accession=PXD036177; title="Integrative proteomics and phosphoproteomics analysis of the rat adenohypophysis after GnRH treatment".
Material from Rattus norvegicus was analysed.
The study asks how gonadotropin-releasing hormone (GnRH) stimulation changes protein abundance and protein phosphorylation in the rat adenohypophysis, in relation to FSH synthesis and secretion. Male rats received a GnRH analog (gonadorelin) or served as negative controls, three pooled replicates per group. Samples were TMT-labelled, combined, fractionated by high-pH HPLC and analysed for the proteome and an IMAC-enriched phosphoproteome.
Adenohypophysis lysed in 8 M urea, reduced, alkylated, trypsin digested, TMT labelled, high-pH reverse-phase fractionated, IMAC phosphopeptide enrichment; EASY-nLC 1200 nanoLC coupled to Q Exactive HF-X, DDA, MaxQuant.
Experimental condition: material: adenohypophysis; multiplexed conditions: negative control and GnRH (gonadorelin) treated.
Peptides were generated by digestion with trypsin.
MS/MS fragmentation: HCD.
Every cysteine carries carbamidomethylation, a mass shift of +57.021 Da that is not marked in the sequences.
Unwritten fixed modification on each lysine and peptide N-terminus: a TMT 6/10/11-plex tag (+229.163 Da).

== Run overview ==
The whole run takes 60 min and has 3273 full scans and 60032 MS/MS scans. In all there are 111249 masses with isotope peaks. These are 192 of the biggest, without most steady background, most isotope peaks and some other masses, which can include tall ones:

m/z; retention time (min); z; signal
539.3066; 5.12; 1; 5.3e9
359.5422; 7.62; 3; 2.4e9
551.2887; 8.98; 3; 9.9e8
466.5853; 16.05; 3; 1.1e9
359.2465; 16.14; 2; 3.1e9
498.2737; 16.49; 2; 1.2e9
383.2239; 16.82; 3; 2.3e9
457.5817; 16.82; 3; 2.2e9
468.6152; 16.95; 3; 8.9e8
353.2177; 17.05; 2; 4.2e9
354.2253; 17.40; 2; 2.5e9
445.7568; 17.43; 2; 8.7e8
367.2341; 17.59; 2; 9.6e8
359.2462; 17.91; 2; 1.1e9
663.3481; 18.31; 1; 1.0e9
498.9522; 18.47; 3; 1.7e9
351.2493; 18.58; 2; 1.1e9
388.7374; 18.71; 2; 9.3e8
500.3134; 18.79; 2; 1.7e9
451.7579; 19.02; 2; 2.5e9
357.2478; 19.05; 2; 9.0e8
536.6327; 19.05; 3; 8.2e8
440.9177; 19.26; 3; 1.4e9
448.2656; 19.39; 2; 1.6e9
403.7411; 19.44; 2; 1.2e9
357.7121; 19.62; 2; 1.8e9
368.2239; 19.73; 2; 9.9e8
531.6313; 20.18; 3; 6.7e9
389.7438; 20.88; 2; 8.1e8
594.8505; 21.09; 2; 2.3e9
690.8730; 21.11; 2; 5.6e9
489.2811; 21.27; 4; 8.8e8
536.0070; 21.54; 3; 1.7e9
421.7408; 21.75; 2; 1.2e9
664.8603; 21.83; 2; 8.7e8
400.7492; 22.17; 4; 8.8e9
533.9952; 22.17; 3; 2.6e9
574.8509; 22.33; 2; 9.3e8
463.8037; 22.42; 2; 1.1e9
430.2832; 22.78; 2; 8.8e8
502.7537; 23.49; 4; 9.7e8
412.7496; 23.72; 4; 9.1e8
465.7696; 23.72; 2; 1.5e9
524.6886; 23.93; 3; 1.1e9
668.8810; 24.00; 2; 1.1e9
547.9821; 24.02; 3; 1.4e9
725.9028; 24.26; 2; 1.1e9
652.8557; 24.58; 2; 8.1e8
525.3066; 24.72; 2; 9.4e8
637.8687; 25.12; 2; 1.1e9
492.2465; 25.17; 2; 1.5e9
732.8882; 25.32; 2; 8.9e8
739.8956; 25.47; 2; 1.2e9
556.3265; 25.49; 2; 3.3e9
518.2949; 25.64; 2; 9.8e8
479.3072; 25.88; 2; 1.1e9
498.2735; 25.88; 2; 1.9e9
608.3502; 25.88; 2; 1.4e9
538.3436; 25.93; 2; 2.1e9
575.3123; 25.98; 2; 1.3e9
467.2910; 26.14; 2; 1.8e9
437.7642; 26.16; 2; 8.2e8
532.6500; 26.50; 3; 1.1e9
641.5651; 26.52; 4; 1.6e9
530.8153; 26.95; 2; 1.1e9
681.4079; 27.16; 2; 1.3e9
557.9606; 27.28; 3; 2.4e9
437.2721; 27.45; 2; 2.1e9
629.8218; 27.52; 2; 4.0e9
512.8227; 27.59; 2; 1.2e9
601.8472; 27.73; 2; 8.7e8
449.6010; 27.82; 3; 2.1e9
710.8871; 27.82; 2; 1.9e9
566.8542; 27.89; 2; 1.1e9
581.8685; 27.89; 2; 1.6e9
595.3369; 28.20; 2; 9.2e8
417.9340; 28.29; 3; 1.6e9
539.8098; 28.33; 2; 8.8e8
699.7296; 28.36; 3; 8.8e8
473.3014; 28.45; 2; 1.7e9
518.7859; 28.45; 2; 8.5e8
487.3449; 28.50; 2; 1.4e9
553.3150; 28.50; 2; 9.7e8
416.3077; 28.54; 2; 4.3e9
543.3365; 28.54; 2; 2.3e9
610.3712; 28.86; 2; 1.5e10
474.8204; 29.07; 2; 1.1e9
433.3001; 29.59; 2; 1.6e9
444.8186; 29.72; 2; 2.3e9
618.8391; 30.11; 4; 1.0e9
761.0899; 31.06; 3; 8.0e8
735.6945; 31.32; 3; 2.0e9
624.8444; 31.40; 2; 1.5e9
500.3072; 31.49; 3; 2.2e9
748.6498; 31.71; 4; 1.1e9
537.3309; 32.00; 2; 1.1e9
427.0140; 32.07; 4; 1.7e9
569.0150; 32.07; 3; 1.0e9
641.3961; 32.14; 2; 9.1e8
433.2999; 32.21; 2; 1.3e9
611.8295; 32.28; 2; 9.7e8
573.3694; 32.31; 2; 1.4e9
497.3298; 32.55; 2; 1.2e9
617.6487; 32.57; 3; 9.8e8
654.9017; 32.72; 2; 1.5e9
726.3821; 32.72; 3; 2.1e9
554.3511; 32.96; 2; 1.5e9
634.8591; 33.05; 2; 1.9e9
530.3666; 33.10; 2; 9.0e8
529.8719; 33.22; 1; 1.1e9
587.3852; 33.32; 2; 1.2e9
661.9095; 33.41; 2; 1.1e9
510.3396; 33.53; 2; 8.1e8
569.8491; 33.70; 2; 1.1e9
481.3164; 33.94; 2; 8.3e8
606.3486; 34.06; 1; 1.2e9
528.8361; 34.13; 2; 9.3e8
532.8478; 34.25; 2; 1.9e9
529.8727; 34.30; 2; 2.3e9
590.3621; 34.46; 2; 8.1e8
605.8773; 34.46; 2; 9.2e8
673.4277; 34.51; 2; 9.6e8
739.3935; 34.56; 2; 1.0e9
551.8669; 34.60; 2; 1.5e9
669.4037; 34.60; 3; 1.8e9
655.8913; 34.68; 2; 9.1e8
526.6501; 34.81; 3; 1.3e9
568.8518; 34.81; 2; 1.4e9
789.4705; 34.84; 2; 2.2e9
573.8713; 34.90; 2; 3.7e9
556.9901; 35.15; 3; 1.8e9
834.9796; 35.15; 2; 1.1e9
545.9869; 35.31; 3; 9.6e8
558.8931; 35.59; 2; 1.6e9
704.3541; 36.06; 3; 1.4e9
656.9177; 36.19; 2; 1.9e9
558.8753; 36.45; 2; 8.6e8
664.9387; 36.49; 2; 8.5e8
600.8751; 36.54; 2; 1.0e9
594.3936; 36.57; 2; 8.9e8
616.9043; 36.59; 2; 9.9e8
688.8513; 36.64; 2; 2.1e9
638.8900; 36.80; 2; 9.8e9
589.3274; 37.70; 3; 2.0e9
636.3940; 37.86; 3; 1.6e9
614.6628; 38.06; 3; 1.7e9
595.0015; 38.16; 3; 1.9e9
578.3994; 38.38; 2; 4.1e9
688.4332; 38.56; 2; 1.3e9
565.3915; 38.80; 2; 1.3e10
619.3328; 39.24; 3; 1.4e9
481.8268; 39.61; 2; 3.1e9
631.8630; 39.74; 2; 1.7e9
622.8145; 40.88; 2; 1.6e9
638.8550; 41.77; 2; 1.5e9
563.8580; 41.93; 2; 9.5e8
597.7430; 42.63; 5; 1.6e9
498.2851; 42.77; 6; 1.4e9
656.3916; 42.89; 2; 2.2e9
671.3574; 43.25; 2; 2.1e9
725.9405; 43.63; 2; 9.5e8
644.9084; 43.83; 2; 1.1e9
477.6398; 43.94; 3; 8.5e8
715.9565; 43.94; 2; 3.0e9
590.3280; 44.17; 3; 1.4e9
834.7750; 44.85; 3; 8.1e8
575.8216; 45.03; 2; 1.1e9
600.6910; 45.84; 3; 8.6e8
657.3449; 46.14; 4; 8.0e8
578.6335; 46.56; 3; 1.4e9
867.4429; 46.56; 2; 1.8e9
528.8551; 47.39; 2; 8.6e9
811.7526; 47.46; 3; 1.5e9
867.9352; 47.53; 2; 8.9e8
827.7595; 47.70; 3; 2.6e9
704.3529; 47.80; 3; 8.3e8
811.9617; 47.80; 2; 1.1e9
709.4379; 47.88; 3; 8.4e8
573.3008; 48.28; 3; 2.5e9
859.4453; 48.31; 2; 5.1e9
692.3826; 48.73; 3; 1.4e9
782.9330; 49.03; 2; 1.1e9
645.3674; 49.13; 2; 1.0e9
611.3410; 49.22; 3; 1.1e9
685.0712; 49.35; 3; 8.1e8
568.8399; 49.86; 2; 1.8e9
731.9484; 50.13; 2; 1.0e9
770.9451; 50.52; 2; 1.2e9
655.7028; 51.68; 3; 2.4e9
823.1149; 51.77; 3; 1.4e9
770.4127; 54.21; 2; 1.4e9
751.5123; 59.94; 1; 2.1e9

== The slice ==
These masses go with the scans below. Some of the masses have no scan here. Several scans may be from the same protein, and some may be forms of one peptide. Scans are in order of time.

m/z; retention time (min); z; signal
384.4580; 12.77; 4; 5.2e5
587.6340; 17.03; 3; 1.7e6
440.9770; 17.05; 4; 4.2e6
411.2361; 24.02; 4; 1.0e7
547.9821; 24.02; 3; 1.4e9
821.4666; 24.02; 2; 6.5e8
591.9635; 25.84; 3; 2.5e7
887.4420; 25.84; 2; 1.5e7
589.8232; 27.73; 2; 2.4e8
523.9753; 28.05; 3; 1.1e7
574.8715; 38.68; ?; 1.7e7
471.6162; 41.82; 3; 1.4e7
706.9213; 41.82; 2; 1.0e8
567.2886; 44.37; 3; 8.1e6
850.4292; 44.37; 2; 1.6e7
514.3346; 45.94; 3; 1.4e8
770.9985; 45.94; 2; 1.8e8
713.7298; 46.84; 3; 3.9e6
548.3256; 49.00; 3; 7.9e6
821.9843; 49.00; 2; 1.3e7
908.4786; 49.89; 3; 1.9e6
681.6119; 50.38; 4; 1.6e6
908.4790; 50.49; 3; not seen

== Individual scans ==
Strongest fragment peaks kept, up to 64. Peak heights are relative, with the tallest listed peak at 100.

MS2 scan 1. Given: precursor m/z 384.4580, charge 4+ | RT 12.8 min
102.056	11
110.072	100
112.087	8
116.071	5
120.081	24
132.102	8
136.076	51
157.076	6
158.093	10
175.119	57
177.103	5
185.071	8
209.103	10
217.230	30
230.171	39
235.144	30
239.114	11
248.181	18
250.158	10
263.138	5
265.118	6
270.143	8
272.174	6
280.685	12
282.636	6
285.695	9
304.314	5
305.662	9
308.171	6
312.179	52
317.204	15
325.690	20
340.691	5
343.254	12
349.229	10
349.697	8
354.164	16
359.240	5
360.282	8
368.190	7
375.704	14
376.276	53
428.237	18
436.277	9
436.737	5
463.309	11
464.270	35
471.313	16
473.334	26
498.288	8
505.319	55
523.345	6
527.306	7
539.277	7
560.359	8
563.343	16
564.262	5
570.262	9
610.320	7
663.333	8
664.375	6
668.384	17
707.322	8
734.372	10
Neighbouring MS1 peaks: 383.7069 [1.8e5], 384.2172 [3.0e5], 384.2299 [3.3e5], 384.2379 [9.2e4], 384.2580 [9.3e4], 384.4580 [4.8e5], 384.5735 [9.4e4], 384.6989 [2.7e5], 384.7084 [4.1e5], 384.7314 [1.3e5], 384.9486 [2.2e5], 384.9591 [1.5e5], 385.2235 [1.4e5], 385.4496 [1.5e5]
Matched peaks:
110.072 → immonium H
112.087 → immonium R-NH3
120.081 → immonium F
158.093 → y1-NH3
175.119 → y1
230.171 → cleaved tag
282.636 → y4 2+
308.171 → int(HAV)
312.179 → y2
317.204 → b1
436.277 → a2
436.737 → b6 2+
464.270 → b2
563.343 → b3
564.262 → y4
663.333 → y5
664.375 → b4
734.372 → y6
Proposed peptide: SFVTHAVHDHR (0.99)

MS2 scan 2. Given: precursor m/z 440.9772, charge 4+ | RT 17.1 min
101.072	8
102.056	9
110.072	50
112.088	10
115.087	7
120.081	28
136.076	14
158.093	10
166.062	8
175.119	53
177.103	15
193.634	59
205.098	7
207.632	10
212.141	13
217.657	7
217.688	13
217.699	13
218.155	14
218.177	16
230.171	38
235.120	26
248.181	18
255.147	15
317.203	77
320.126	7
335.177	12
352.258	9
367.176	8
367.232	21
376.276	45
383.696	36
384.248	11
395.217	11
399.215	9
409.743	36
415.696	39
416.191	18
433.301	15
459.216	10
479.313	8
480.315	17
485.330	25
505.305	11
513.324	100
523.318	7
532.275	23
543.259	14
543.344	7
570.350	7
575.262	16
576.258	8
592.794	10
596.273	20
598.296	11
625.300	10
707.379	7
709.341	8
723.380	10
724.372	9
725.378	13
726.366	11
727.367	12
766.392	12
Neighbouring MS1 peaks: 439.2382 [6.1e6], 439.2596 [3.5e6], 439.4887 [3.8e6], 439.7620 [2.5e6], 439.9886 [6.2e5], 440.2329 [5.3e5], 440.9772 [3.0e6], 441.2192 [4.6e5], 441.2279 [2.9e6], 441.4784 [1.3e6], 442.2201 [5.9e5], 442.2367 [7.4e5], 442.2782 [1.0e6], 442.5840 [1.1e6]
Matched peaks:
110.072 → immonium H
112.088 → immonium R-NH3
120.081 → immonium F
158.093 → y1-NH3
175.119 → y1
230.171 → cleaved tag
317.203 → b1
320.126 → int(GFD)
383.696 → y6-CH4SO 2+
395.217 → y3-CH4SO
415.696 → y6 2+
459.216 → y3
485.330 → a3
513.324 → b3
532.275 → y4-CH4SO
596.273 → y4
766.392 → y6-CH4SO
Proposed peptide: SPVVGFDPHHHM[+15.9949]R (0.99)

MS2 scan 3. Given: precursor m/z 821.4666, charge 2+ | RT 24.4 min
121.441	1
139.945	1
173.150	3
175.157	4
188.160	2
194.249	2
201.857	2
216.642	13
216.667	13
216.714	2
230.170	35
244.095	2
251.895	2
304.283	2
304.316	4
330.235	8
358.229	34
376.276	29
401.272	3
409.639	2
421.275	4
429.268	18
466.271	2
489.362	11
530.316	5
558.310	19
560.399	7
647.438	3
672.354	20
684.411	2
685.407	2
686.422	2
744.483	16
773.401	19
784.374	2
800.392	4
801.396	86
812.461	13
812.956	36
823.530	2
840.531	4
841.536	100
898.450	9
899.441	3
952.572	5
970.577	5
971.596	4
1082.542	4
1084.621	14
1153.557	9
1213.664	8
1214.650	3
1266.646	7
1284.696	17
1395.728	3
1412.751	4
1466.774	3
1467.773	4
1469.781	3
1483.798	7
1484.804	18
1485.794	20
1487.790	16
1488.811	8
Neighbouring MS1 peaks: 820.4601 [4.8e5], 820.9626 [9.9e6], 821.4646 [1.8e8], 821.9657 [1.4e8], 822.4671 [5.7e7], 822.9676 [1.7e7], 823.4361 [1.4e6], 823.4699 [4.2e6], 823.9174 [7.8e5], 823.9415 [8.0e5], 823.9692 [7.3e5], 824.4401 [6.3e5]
Matched peaks:
230.170 → cleaved tag
244.095 → int(EN)
330.235 → a1
358.229 → b1
376.276 → y1
401.272 → a2
421.275 → y6 2+
429.268 → b2
489.362 → y2
530.316 → a3
558.310 → b3
560.399 → y3
647.438 → y4
672.354 → b4
744.483 → y5
773.401 → a5
784.374 → b5-NH3
801.396 → b5
812.461 → p-H2O 2+
812.956 → p-NH3 2+
823.530 → y6-H2O
841.536 → y6
898.450 → b6
952.572 → y7-H2O
970.577 → y7
1082.542 → b8
1084.621 → y8
1153.557 → b9
1213.664 → y9
1266.646 → b10
1284.696 → y10
Proposed peptide: QAENEPPSALK (0.99)

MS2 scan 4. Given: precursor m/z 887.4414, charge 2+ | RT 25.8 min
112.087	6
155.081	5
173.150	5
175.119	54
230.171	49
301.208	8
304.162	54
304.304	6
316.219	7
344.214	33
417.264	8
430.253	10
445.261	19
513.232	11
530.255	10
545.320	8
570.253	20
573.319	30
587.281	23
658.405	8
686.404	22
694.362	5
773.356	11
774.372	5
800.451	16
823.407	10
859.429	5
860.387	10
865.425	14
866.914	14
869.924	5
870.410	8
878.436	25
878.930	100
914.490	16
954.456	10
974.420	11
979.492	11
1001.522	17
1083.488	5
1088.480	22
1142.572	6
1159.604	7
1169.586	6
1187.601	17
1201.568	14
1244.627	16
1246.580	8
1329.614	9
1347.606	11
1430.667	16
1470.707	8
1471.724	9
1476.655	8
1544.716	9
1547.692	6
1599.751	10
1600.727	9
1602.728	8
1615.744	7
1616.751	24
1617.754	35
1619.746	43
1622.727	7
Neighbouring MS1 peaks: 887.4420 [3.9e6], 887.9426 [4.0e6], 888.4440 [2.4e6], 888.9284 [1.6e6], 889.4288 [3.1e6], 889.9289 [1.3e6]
Matched peaks:
112.087 → immonium R-NH3
155.081 → int(GP)
175.119 → y1
230.171 → cleaved tag
304.162 → y2
316.219 → a1
344.214 → b1
417.264 → a2
445.261 → b2
513.232 → y4-NH3
530.255 → y4
545.320 → a3
570.253 → y5-NH3
573.319 → b3
587.281 → y5
658.405 → a4
686.404 → b4
773.356 → y6
800.451 → b5
860.387 → y7
878.436 → p-H2O 2+
878.930 → p-NH3 2+
914.490 → b6
974.420 → y8
1001.522 → b7
1088.480 → y9
1159.604 → a8
1169.586 → b8-H2O
1187.601 → b8
1201.568 → y10
1244.627 → b9
1329.614 → y11
1430.667 → y12
1470.707 → b11
1599.751 → b12
Proposed peptide: NTQINNSWGPEER (0.99)

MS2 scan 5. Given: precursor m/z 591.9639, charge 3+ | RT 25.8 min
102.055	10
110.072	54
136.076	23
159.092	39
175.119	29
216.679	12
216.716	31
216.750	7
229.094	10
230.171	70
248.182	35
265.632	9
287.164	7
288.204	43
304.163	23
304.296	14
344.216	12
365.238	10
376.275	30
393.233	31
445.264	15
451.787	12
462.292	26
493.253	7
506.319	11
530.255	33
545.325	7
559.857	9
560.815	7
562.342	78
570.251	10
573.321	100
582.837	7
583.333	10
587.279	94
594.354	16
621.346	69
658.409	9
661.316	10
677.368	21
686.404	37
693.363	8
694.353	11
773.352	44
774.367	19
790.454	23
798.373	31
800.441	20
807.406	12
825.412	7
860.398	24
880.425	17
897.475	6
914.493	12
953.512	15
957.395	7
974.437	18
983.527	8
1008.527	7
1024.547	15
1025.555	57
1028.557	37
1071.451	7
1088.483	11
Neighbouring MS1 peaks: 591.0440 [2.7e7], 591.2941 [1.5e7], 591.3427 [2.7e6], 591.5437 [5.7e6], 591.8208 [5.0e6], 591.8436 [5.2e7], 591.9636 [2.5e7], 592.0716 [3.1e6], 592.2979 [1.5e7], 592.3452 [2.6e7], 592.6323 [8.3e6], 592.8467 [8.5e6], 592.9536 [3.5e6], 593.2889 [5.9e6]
The same neutral mass as scan 4, in a different charge state and at about the same time. The peaks in common include scan 4's y1, y2, y4, y5, y6, y7, y8 and y9.
Matched peaks:
102.055 → immonium E
159.092 → immonium W
175.119 → y1
230.171 → cleaved tag
265.632 → y4 2+
304.163 → y2
344.216 → b1
445.264 → b2
530.255 → y4
545.325 → a3
570.251 → y5-NH3
573.321 → b3
587.279 → y5
658.409 → a4
686.404 → b4
773.352 → y6
800.441 → b5
860.398 → y7
897.475 → b6-NH3
914.493 → b6
957.395 → y8-NH3
974.437 → y8
983.527 → b7-H2O
1071.451 → y9-NH3
1088.483 → y9
Proposed peptide: NTQINNSWGPEER (0.99)

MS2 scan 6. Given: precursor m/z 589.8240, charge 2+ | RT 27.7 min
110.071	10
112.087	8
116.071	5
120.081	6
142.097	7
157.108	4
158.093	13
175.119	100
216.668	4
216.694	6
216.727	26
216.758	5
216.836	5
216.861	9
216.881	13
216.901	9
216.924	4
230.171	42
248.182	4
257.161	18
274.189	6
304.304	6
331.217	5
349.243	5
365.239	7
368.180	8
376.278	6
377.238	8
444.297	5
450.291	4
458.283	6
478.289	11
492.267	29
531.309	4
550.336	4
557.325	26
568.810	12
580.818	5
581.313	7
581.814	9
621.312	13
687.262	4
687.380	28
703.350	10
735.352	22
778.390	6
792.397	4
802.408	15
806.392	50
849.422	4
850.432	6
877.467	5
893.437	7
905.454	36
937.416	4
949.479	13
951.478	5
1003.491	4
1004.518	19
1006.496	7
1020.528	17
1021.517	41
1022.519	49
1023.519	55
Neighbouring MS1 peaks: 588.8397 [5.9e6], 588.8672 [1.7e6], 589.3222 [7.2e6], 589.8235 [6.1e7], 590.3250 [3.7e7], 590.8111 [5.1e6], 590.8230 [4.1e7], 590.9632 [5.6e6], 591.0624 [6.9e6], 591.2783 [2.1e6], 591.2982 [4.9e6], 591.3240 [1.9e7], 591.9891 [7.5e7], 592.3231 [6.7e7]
Matched peaks:
112.087 → immonium R-NH3
120.081 → immonium F
157.108 → y1-H2O
158.093 → y1-NH3
175.119 → y1
230.171 → cleaved tag
257.161 → y2-NH3
274.189 → y2
349.243 → a1
377.238 → b1
444.297 → y4
492.267 → b2
580.818 → p-H2O 2+
581.313 → p-NH3 2+
581.814 → p-NH3 2+ isotope
621.312 → b3
687.380 → y6
735.352 → b4
778.390 → a5
802.408 → y7
806.392 → b5
877.467 → a6
905.454 → b6
1004.518 → b7
Proposed peptide: FDENAVVR (0.99)

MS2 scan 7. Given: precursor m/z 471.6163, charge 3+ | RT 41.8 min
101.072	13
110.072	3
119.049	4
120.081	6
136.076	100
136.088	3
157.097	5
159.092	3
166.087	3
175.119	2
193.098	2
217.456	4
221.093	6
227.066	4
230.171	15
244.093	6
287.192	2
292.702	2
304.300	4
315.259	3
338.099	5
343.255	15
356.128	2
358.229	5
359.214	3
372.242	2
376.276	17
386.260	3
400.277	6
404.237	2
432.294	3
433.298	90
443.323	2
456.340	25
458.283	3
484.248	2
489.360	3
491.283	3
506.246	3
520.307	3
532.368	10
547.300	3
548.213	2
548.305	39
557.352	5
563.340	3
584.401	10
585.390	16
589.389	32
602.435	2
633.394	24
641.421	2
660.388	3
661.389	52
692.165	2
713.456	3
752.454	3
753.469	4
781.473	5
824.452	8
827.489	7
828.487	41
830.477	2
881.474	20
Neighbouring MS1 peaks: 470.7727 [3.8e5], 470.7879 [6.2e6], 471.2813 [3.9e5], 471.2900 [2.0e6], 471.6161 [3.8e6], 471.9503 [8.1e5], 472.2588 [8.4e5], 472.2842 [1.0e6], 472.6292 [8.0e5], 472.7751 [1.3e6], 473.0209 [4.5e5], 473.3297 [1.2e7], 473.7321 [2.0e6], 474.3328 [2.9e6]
Matched peaks:
120.081 → immonium F
136.076 → immonium Y
157.097 → int(GV)
193.098 → int(YG-CO)
221.093 → int(YG)
230.171 → cleaved tag
287.192 → b1
376.276 → y1
433.298 → y2
491.283 → b3
520.307 → a4
532.368 → y3
548.305 → b4
589.389 → y4
633.394 → a5
661.389 → b5
752.454 → y5
824.452 → b6
881.474 → b7
Proposed peptide: GFGGIYGVGK (0.99)

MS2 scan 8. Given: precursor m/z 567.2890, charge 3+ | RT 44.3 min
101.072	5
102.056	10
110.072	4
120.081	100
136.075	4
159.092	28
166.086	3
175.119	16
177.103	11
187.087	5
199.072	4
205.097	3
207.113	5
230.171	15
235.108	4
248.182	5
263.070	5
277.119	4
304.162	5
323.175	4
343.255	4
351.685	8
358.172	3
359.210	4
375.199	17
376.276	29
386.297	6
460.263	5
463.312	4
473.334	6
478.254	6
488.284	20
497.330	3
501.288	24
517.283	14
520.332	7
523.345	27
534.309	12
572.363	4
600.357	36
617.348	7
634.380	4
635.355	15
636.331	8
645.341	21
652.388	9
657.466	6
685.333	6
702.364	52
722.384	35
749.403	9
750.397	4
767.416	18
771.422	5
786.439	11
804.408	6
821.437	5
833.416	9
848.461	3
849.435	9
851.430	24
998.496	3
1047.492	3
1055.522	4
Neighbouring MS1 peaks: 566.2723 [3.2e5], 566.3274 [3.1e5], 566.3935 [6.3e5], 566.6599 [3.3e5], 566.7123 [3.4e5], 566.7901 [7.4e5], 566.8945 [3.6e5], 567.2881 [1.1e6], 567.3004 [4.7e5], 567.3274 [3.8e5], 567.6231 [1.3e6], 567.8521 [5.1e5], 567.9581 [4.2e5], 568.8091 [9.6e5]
Matched peaks:
101.072 → immonium Q
102.056 → immonium E
120.081 → immonium F
175.119 → y1
177.103 → int(GF-CO)
205.097 → int(GF)
207.113 → int(SF-CO)
230.171 → cleaved tag
235.108 → int(SF)
277.119 → int(FE)
304.162 → y2
358.172 → y3-NH3
359.210 → b1
375.199 → y3
460.263 → b2
488.284 → y4
517.283 → b3
617.348 → y5-H2O
635.355 → y5
645.341 → b4
685.333 → b5-NH3
702.364 → b5
722.384 → y6
821.437 → a6
833.416 → y7-H2O
849.435 → b6
851.430 → y7
998.496 → y8
1047.492 → b8-H2O
1055.522 → y9
Proposed peptide: ETGQGFESFLAER (0.99)

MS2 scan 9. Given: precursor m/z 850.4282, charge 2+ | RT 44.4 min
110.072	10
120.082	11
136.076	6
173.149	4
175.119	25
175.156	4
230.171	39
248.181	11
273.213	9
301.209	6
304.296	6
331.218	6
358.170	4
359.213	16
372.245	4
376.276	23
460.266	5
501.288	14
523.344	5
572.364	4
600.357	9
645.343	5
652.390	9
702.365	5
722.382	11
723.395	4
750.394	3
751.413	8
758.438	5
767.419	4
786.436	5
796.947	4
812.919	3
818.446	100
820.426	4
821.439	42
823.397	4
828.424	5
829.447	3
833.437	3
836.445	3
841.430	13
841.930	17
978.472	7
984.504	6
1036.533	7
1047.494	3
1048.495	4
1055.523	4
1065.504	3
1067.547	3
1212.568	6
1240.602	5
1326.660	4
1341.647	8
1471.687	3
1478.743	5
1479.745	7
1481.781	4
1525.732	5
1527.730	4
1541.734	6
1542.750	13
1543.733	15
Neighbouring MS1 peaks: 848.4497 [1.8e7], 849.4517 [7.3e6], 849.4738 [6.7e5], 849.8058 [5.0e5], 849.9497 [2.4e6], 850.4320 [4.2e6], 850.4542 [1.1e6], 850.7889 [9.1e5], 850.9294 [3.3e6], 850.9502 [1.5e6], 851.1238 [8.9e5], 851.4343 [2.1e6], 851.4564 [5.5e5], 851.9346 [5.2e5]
The same neutral mass as scan 8, at another charge and at about the same time. Recurring here: that scan's b1, b2, b4, b5, y1, y6 and y9.
Matched peaks:
120.082 → immonium F
175.119 → y1
230.171 → cleaved tag
331.218 → a1
358.170 → y3-NH3
359.213 → b1
460.266 → b2
645.343 → b4
702.365 → b5
722.382 → y6
841.430 → p-H2O 2+
841.930 → p-NH3 2+
978.472 → b7
1047.494 → b8-H2O
1048.495 → b8-NH3
1055.523 → y9
1065.504 → b8
1212.568 → b9
1240.602 → y11
1341.647 → y12
1525.732 → b12
Proposed peptide: ETGQGFESFLAER (0.99)

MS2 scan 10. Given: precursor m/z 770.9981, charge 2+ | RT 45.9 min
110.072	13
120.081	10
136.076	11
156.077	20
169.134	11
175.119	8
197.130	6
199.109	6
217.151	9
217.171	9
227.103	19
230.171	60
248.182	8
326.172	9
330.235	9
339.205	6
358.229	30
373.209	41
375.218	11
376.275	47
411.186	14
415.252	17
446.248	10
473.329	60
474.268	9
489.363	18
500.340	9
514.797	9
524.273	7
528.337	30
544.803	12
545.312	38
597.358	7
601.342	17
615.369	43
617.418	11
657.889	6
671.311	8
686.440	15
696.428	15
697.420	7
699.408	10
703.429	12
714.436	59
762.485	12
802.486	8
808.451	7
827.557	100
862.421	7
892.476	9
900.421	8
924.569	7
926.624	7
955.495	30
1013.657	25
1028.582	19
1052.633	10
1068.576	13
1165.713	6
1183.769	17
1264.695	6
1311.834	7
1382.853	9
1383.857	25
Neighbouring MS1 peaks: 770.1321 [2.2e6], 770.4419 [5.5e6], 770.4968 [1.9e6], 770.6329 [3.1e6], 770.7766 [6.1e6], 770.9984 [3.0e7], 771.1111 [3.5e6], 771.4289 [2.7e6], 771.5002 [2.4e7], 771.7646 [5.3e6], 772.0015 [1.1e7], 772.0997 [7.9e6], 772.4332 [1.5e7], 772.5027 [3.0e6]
Matched peaks:
169.134 → int(VP-CO)
197.130 → int(VP)
230.171 → cleaved tag
330.235 → a1
339.205 → int(PLQ)
358.229 → b1
376.275 → y1
415.252 → b2
489.363 → y2
500.340 → a3
528.337 → b3
597.358 → b4-H2O
615.369 → b4
617.418 → y3
686.440 → a5
696.428 → b5-H2O
697.420 → b5-NH3
714.436 → b5
762.485 → p-NH3 2+
827.557 → y5
924.569 → b7
926.624 → y6
1013.657 → y7
1052.633 → b8
1165.713 → b9
1183.769 → y9
Proposed peptide: QGISVPLQLK (0.99)

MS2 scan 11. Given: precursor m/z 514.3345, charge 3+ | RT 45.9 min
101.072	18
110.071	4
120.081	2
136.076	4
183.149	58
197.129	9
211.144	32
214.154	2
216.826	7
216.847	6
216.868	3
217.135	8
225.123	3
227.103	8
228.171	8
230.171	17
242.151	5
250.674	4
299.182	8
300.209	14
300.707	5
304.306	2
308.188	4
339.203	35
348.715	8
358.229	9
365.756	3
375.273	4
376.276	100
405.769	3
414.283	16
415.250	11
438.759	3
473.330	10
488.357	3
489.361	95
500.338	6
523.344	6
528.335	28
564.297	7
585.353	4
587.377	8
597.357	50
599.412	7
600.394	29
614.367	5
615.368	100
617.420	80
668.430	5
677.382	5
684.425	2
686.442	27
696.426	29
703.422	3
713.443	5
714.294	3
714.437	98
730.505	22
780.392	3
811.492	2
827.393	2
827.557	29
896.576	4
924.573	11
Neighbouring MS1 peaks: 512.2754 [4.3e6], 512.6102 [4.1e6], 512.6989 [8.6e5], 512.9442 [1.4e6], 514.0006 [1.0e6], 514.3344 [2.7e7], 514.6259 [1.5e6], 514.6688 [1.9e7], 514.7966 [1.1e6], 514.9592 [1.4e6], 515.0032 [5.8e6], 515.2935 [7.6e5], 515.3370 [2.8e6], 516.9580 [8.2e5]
The same neutral mass as scan 10, at another charge and at about the same time. The peaks in common include that scan's b3, b4, b5, b7, y1, y2, y3 and y5.
Matched peaks:
101.072 → immonium Q
183.149 → int(PL-CO)
197.129 → int(VP)
211.144 → int(PL)
214.154 → int(LQ-CO)
230.171 → cleaved tag
242.151 → int(LQ)
339.203 → int(PLQ)
358.229 → b1
365.756 → y4 2+
376.276 → y1
405.769 → y5-NH3 2+
414.283 → y5 2+
415.250 → b2
489.361 → y2
500.338 → a3
528.335 → b3
587.377 → a4
597.357 → b4-H2O
599.412 → y3-H2O
600.394 → y3-NH3
615.368 → b4
617.420 → y3
686.442 → a5
696.426 → b5-H2O
714.437 → b5
730.505 → y4
811.492 → b6
827.557 → y5
896.576 → a7
924.573 → b7
Proposed peptide: QGISVPLQLK (0.99)

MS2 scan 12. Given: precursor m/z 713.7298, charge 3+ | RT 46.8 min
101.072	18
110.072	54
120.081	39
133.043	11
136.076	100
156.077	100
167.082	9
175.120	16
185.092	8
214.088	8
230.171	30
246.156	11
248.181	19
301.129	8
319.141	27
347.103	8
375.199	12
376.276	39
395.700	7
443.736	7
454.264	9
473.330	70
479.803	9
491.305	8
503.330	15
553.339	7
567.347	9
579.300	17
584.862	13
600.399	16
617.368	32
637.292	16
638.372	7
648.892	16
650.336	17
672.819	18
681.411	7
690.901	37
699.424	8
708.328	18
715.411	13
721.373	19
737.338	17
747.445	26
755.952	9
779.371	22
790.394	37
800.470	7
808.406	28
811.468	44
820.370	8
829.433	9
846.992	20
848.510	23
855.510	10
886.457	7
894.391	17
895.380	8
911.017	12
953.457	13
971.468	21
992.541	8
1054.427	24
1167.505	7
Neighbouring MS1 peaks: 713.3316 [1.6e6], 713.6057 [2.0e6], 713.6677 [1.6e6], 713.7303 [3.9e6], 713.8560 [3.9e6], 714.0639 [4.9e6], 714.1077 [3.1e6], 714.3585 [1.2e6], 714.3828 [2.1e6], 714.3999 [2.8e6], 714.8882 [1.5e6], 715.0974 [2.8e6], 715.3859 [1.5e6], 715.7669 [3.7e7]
Matched peaks:
101.072 → immonium Q
110.072 → immonium H
120.081 → immonium F
136.076 → immonium Y
156.077 → y1
230.171 → cleaved tag
301.129 → y2-H2O
319.141 → y2
479.803 → b4 2+
553.339 → b5 2+
617.368 → b6 2+
690.901 → b7 2+
747.445 → b8 2+
811.468 → b9 2+
846.992 → b10 2+
911.017 → b11 2+
Proposed peptide: IKEEFQFLQAQYH (0.99)

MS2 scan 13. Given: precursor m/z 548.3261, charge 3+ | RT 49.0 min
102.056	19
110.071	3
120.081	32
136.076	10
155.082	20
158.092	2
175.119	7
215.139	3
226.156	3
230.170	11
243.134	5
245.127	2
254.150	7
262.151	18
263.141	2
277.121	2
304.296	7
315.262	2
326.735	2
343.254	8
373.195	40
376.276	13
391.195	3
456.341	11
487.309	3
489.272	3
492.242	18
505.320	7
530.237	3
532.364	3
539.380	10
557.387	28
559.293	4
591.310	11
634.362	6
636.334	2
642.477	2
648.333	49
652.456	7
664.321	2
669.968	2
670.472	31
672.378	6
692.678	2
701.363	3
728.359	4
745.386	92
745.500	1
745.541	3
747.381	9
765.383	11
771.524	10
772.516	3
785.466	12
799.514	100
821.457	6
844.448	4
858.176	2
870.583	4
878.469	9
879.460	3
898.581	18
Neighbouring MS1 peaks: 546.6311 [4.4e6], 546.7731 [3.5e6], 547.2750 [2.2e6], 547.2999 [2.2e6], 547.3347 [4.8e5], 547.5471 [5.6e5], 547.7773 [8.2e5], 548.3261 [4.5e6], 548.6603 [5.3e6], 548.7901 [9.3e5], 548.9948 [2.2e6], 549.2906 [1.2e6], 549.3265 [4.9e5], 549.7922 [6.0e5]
Matched peaks:
102.056 → immonium E
155.082 → int(PG)
158.092 → y1-NH3
175.119 → y1
215.139 → int(LT)
230.170 → cleaved tag
243.134 → int(LE)
245.127 → y2-NH3
254.150 → int(VPG)
262.151 → y2
315.262 → a1
343.254 → b1
373.195 → y7 2+
391.195 → y3
456.341 → b2
492.242 → y4
539.380 → b3-H2O
557.387 → b3
591.310 → y5
642.477 → a4
648.333 → y6
652.456 → b4-H2O
670.472 → b4
728.359 → y7-NH3
745.386 → y7
771.524 → a5
799.514 → b5
844.448 → y8
870.583 → a6
898.581 → b6
Proposed peptide: LLTLEVPGVTESR (0.99)

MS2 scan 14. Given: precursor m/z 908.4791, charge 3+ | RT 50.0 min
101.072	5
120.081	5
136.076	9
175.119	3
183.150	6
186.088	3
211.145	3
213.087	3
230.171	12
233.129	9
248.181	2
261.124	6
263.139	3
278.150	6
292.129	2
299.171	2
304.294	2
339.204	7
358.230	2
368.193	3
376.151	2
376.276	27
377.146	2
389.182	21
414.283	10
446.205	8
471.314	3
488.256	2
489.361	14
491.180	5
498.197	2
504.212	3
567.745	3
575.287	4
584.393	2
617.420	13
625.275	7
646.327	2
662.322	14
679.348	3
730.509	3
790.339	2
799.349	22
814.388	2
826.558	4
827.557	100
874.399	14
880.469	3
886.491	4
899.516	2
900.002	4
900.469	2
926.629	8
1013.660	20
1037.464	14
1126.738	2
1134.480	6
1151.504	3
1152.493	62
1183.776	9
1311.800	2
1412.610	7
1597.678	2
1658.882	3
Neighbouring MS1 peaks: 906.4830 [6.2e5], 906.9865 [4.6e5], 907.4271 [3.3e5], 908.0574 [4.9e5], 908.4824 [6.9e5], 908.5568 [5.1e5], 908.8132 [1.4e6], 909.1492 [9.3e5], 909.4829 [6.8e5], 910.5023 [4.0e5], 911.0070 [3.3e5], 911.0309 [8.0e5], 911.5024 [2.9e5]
Against scan 11, this peptide measures about 1182.43 Da heavier. The peaks in common include scan 11's y1, y2, y3, y4, y5 and y5 2+. Moved by the same mass: scan 11's b2 to 1597.678 (b12 here).
Matched peaks:
101.072 → immonium Q
136.076 → immonium Y
183.150 → int(PL-CO)
186.088 → int(QG)
211.145 → int(PL)
213.087 → int(PD)
230.171 → cleaved tag
233.129 → int(PY-CO)
261.124 → int(PY)
292.129 → int(YQ)
299.171 → int(QGI)
339.204 → int(PLQ)
376.151 → int(PDY)
376.276 → y1
389.182 → int(PYQ)
414.283 → y5 2+
446.205 → int(PYQG)
488.256 → b2
489.361 → y2
491.180 → int(PDYN[+0.9840])
504.212 → int(N[+0.9840]PYQ)
575.287 → b3
617.420 → y3
662.322 → b4
730.509 → y4
827.557 → y5
874.399 → b6
926.629 → y6
1013.660 → y7
1037.464 → b7
1126.738 → y8
1134.480 → b8-H2O
1152.493 → b8
1412.610 → b10
1597.678 → b12
Proposed peptide: EESSPDYN[+0.9840]PYQGISVPLQLK (0.99)

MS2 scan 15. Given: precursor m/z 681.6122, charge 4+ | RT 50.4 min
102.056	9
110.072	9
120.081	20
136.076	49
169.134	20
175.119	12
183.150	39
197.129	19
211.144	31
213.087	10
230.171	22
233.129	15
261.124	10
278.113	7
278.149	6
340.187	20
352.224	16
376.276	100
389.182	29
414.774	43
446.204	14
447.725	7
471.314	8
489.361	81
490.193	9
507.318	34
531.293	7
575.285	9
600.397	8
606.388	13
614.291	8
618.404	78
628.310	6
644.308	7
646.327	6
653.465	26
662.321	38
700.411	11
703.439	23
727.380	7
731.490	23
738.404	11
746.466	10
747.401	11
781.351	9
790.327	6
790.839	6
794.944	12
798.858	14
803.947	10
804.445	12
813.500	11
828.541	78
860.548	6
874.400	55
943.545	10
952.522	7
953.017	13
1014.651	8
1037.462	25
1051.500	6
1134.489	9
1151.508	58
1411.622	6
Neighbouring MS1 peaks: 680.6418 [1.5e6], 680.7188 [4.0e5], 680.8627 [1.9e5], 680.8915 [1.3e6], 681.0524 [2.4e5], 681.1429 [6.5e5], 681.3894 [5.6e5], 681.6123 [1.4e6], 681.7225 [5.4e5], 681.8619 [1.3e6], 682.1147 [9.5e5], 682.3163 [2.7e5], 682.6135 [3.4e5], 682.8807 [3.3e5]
The same neutral mass as scan 14, in a different charge state and at about the same time. A modification may sit on another residue here, which would move the fragments between the two sites. Shared peaks include that scan's b3, b4, b6, b7, y1 and y2.
Matched peaks:
102.056 → immonium E
136.076 → immonium Y
169.134 → int(VP-CO)
183.150 → int(PL-CO)
197.129 → int(VP)
211.144 → int(PL)
213.087 → int(PD)
230.171 → cleaved tag
233.129 → int(PY-CO)
261.124 → int(PY)
278.113 → int(YN)
340.187 → int(PLQ[+0.9840])
376.276 → y1
389.182 → int(PYQ)
414.774 → y5 2+
446.204 → int(PYQG)
489.361 → y2
490.193 → int(PDYN)
575.285 → b3
600.397 → y3-H2O
618.404 → y3
644.308 → b4-H2O
662.321 → b4
731.490 → y4
828.541 → y5
874.400 → b6
1014.651 → y7
1037.462 → b7
1134.489 → b8-NH3
1151.508 → b8
1411.622 → b10
Proposed peptide: EESSPDYNPYQGISVPLQ[+0.9840]LK (0.99)

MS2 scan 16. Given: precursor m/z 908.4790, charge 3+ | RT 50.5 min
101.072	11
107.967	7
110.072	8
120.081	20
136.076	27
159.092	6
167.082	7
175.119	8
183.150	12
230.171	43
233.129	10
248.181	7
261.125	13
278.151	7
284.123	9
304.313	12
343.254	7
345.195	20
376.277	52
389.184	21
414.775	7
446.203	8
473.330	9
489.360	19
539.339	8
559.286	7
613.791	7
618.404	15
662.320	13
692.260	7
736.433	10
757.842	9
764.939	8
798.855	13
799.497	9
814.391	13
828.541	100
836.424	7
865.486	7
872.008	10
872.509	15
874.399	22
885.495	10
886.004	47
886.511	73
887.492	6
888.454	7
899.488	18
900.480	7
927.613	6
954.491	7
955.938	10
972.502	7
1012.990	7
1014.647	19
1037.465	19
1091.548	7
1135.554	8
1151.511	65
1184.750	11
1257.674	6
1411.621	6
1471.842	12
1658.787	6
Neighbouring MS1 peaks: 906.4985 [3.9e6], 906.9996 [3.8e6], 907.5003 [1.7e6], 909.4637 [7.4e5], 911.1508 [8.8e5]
The same precursor as scan 14. A modification may sit on another residue here, which would move the fragments between the two sites. The peaks in common include scan 14's b4, b6, b7, y1 and y2.
Matched peaks:
101.072 → immonium Q
136.076 → immonium Y
230.171 → cleaved tag
376.277 → y1
389.184 → int(PYQ)
414.775 → y5 2+
446.203 → int(PYQG)
489.360 → y2
559.286 → int(PYQGI)
618.404 → y3
662.320 → b4
828.541 → y5
874.399 → b6
927.613 → y6
1014.647 → y7
1037.465 → b7
1151.511 → b8
1184.750 → y9
1411.621 → b10
Proposed peptide: EESSPDYNPYQGISVPLQ[+0.9840]LK (0.99)

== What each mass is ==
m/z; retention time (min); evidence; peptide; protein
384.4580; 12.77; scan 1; SFVTHAVHDHR; Zfhx3
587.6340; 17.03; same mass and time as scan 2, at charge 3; SPVVGFDPHHHM[+15.9949]R; Tle4
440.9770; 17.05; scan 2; SPVVGFDPHHHM[+15.9949]R; Tle4
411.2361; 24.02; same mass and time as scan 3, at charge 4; QAENEPPSALK; Scg2
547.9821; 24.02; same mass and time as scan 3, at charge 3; QAENEPPSALK; Scg2
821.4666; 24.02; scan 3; QAENEPPSALK; Scg2
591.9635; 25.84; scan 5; NTQINNSWGPEER; Lgals5 (or a close relative)
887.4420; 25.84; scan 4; NTQINNSWGPEER; Lgals5 (or a close relative)
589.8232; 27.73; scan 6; FDENAVVR; Lgals5
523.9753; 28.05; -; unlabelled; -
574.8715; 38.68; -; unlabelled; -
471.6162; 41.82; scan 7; GFGGIYGVGK; Npepl1
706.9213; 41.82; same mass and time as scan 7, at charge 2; GFGGIYGVGK; Npepl1
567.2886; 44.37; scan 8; ETGQGFESFLAER; Mov10
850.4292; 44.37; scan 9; ETGQGFESFLAER; Mov10
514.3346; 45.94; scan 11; QGISVPLQLK; Scg2
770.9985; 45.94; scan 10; QGISVPLQLK; Scg2
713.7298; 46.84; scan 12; IKEEFQFLQAQYH; Tle4
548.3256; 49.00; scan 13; LLTLEVPGVTESR; Mov10
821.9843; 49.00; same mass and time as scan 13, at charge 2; LLTLEVPGVTESR; Mov10
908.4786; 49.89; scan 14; EESSPDYN[+0.9840]PYQGISVPLQLK; Scg2
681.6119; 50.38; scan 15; EESSPDYNPYQGISVPLQ[+0.9840]LK; Scg2
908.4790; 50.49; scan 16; EESSPDYNPYQGISVPLQ[+0.9840]LK; Scg2

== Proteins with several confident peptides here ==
- Scans 2 and 12: 2 peptides of TLE family member 4, transcriptional corepressor (Tle4, F1M0E7). These scans cover residues 35-47 and 420-432 of its 774 residues.
- Scans 3, 10, 11, 14, 15 and 16: 3 peptides of Secretogranin-2 (Scg2, P10362). These scans cover residues 72-91 and 122-132 of its 619 residues.
- Scans 4, 5 and 6: 2 peptides of Galectin-5 (Lgals5, P47967). These scans cover residues 62-82 of its 145 residues. 1 of the peptides could also come from a close relative.
- Scans 8, 9 and 13: 2 peptides of RNA helicase (Mov10, A6K3P8). These scans cover residues 12-24 and 377-389 of its 1004 residues.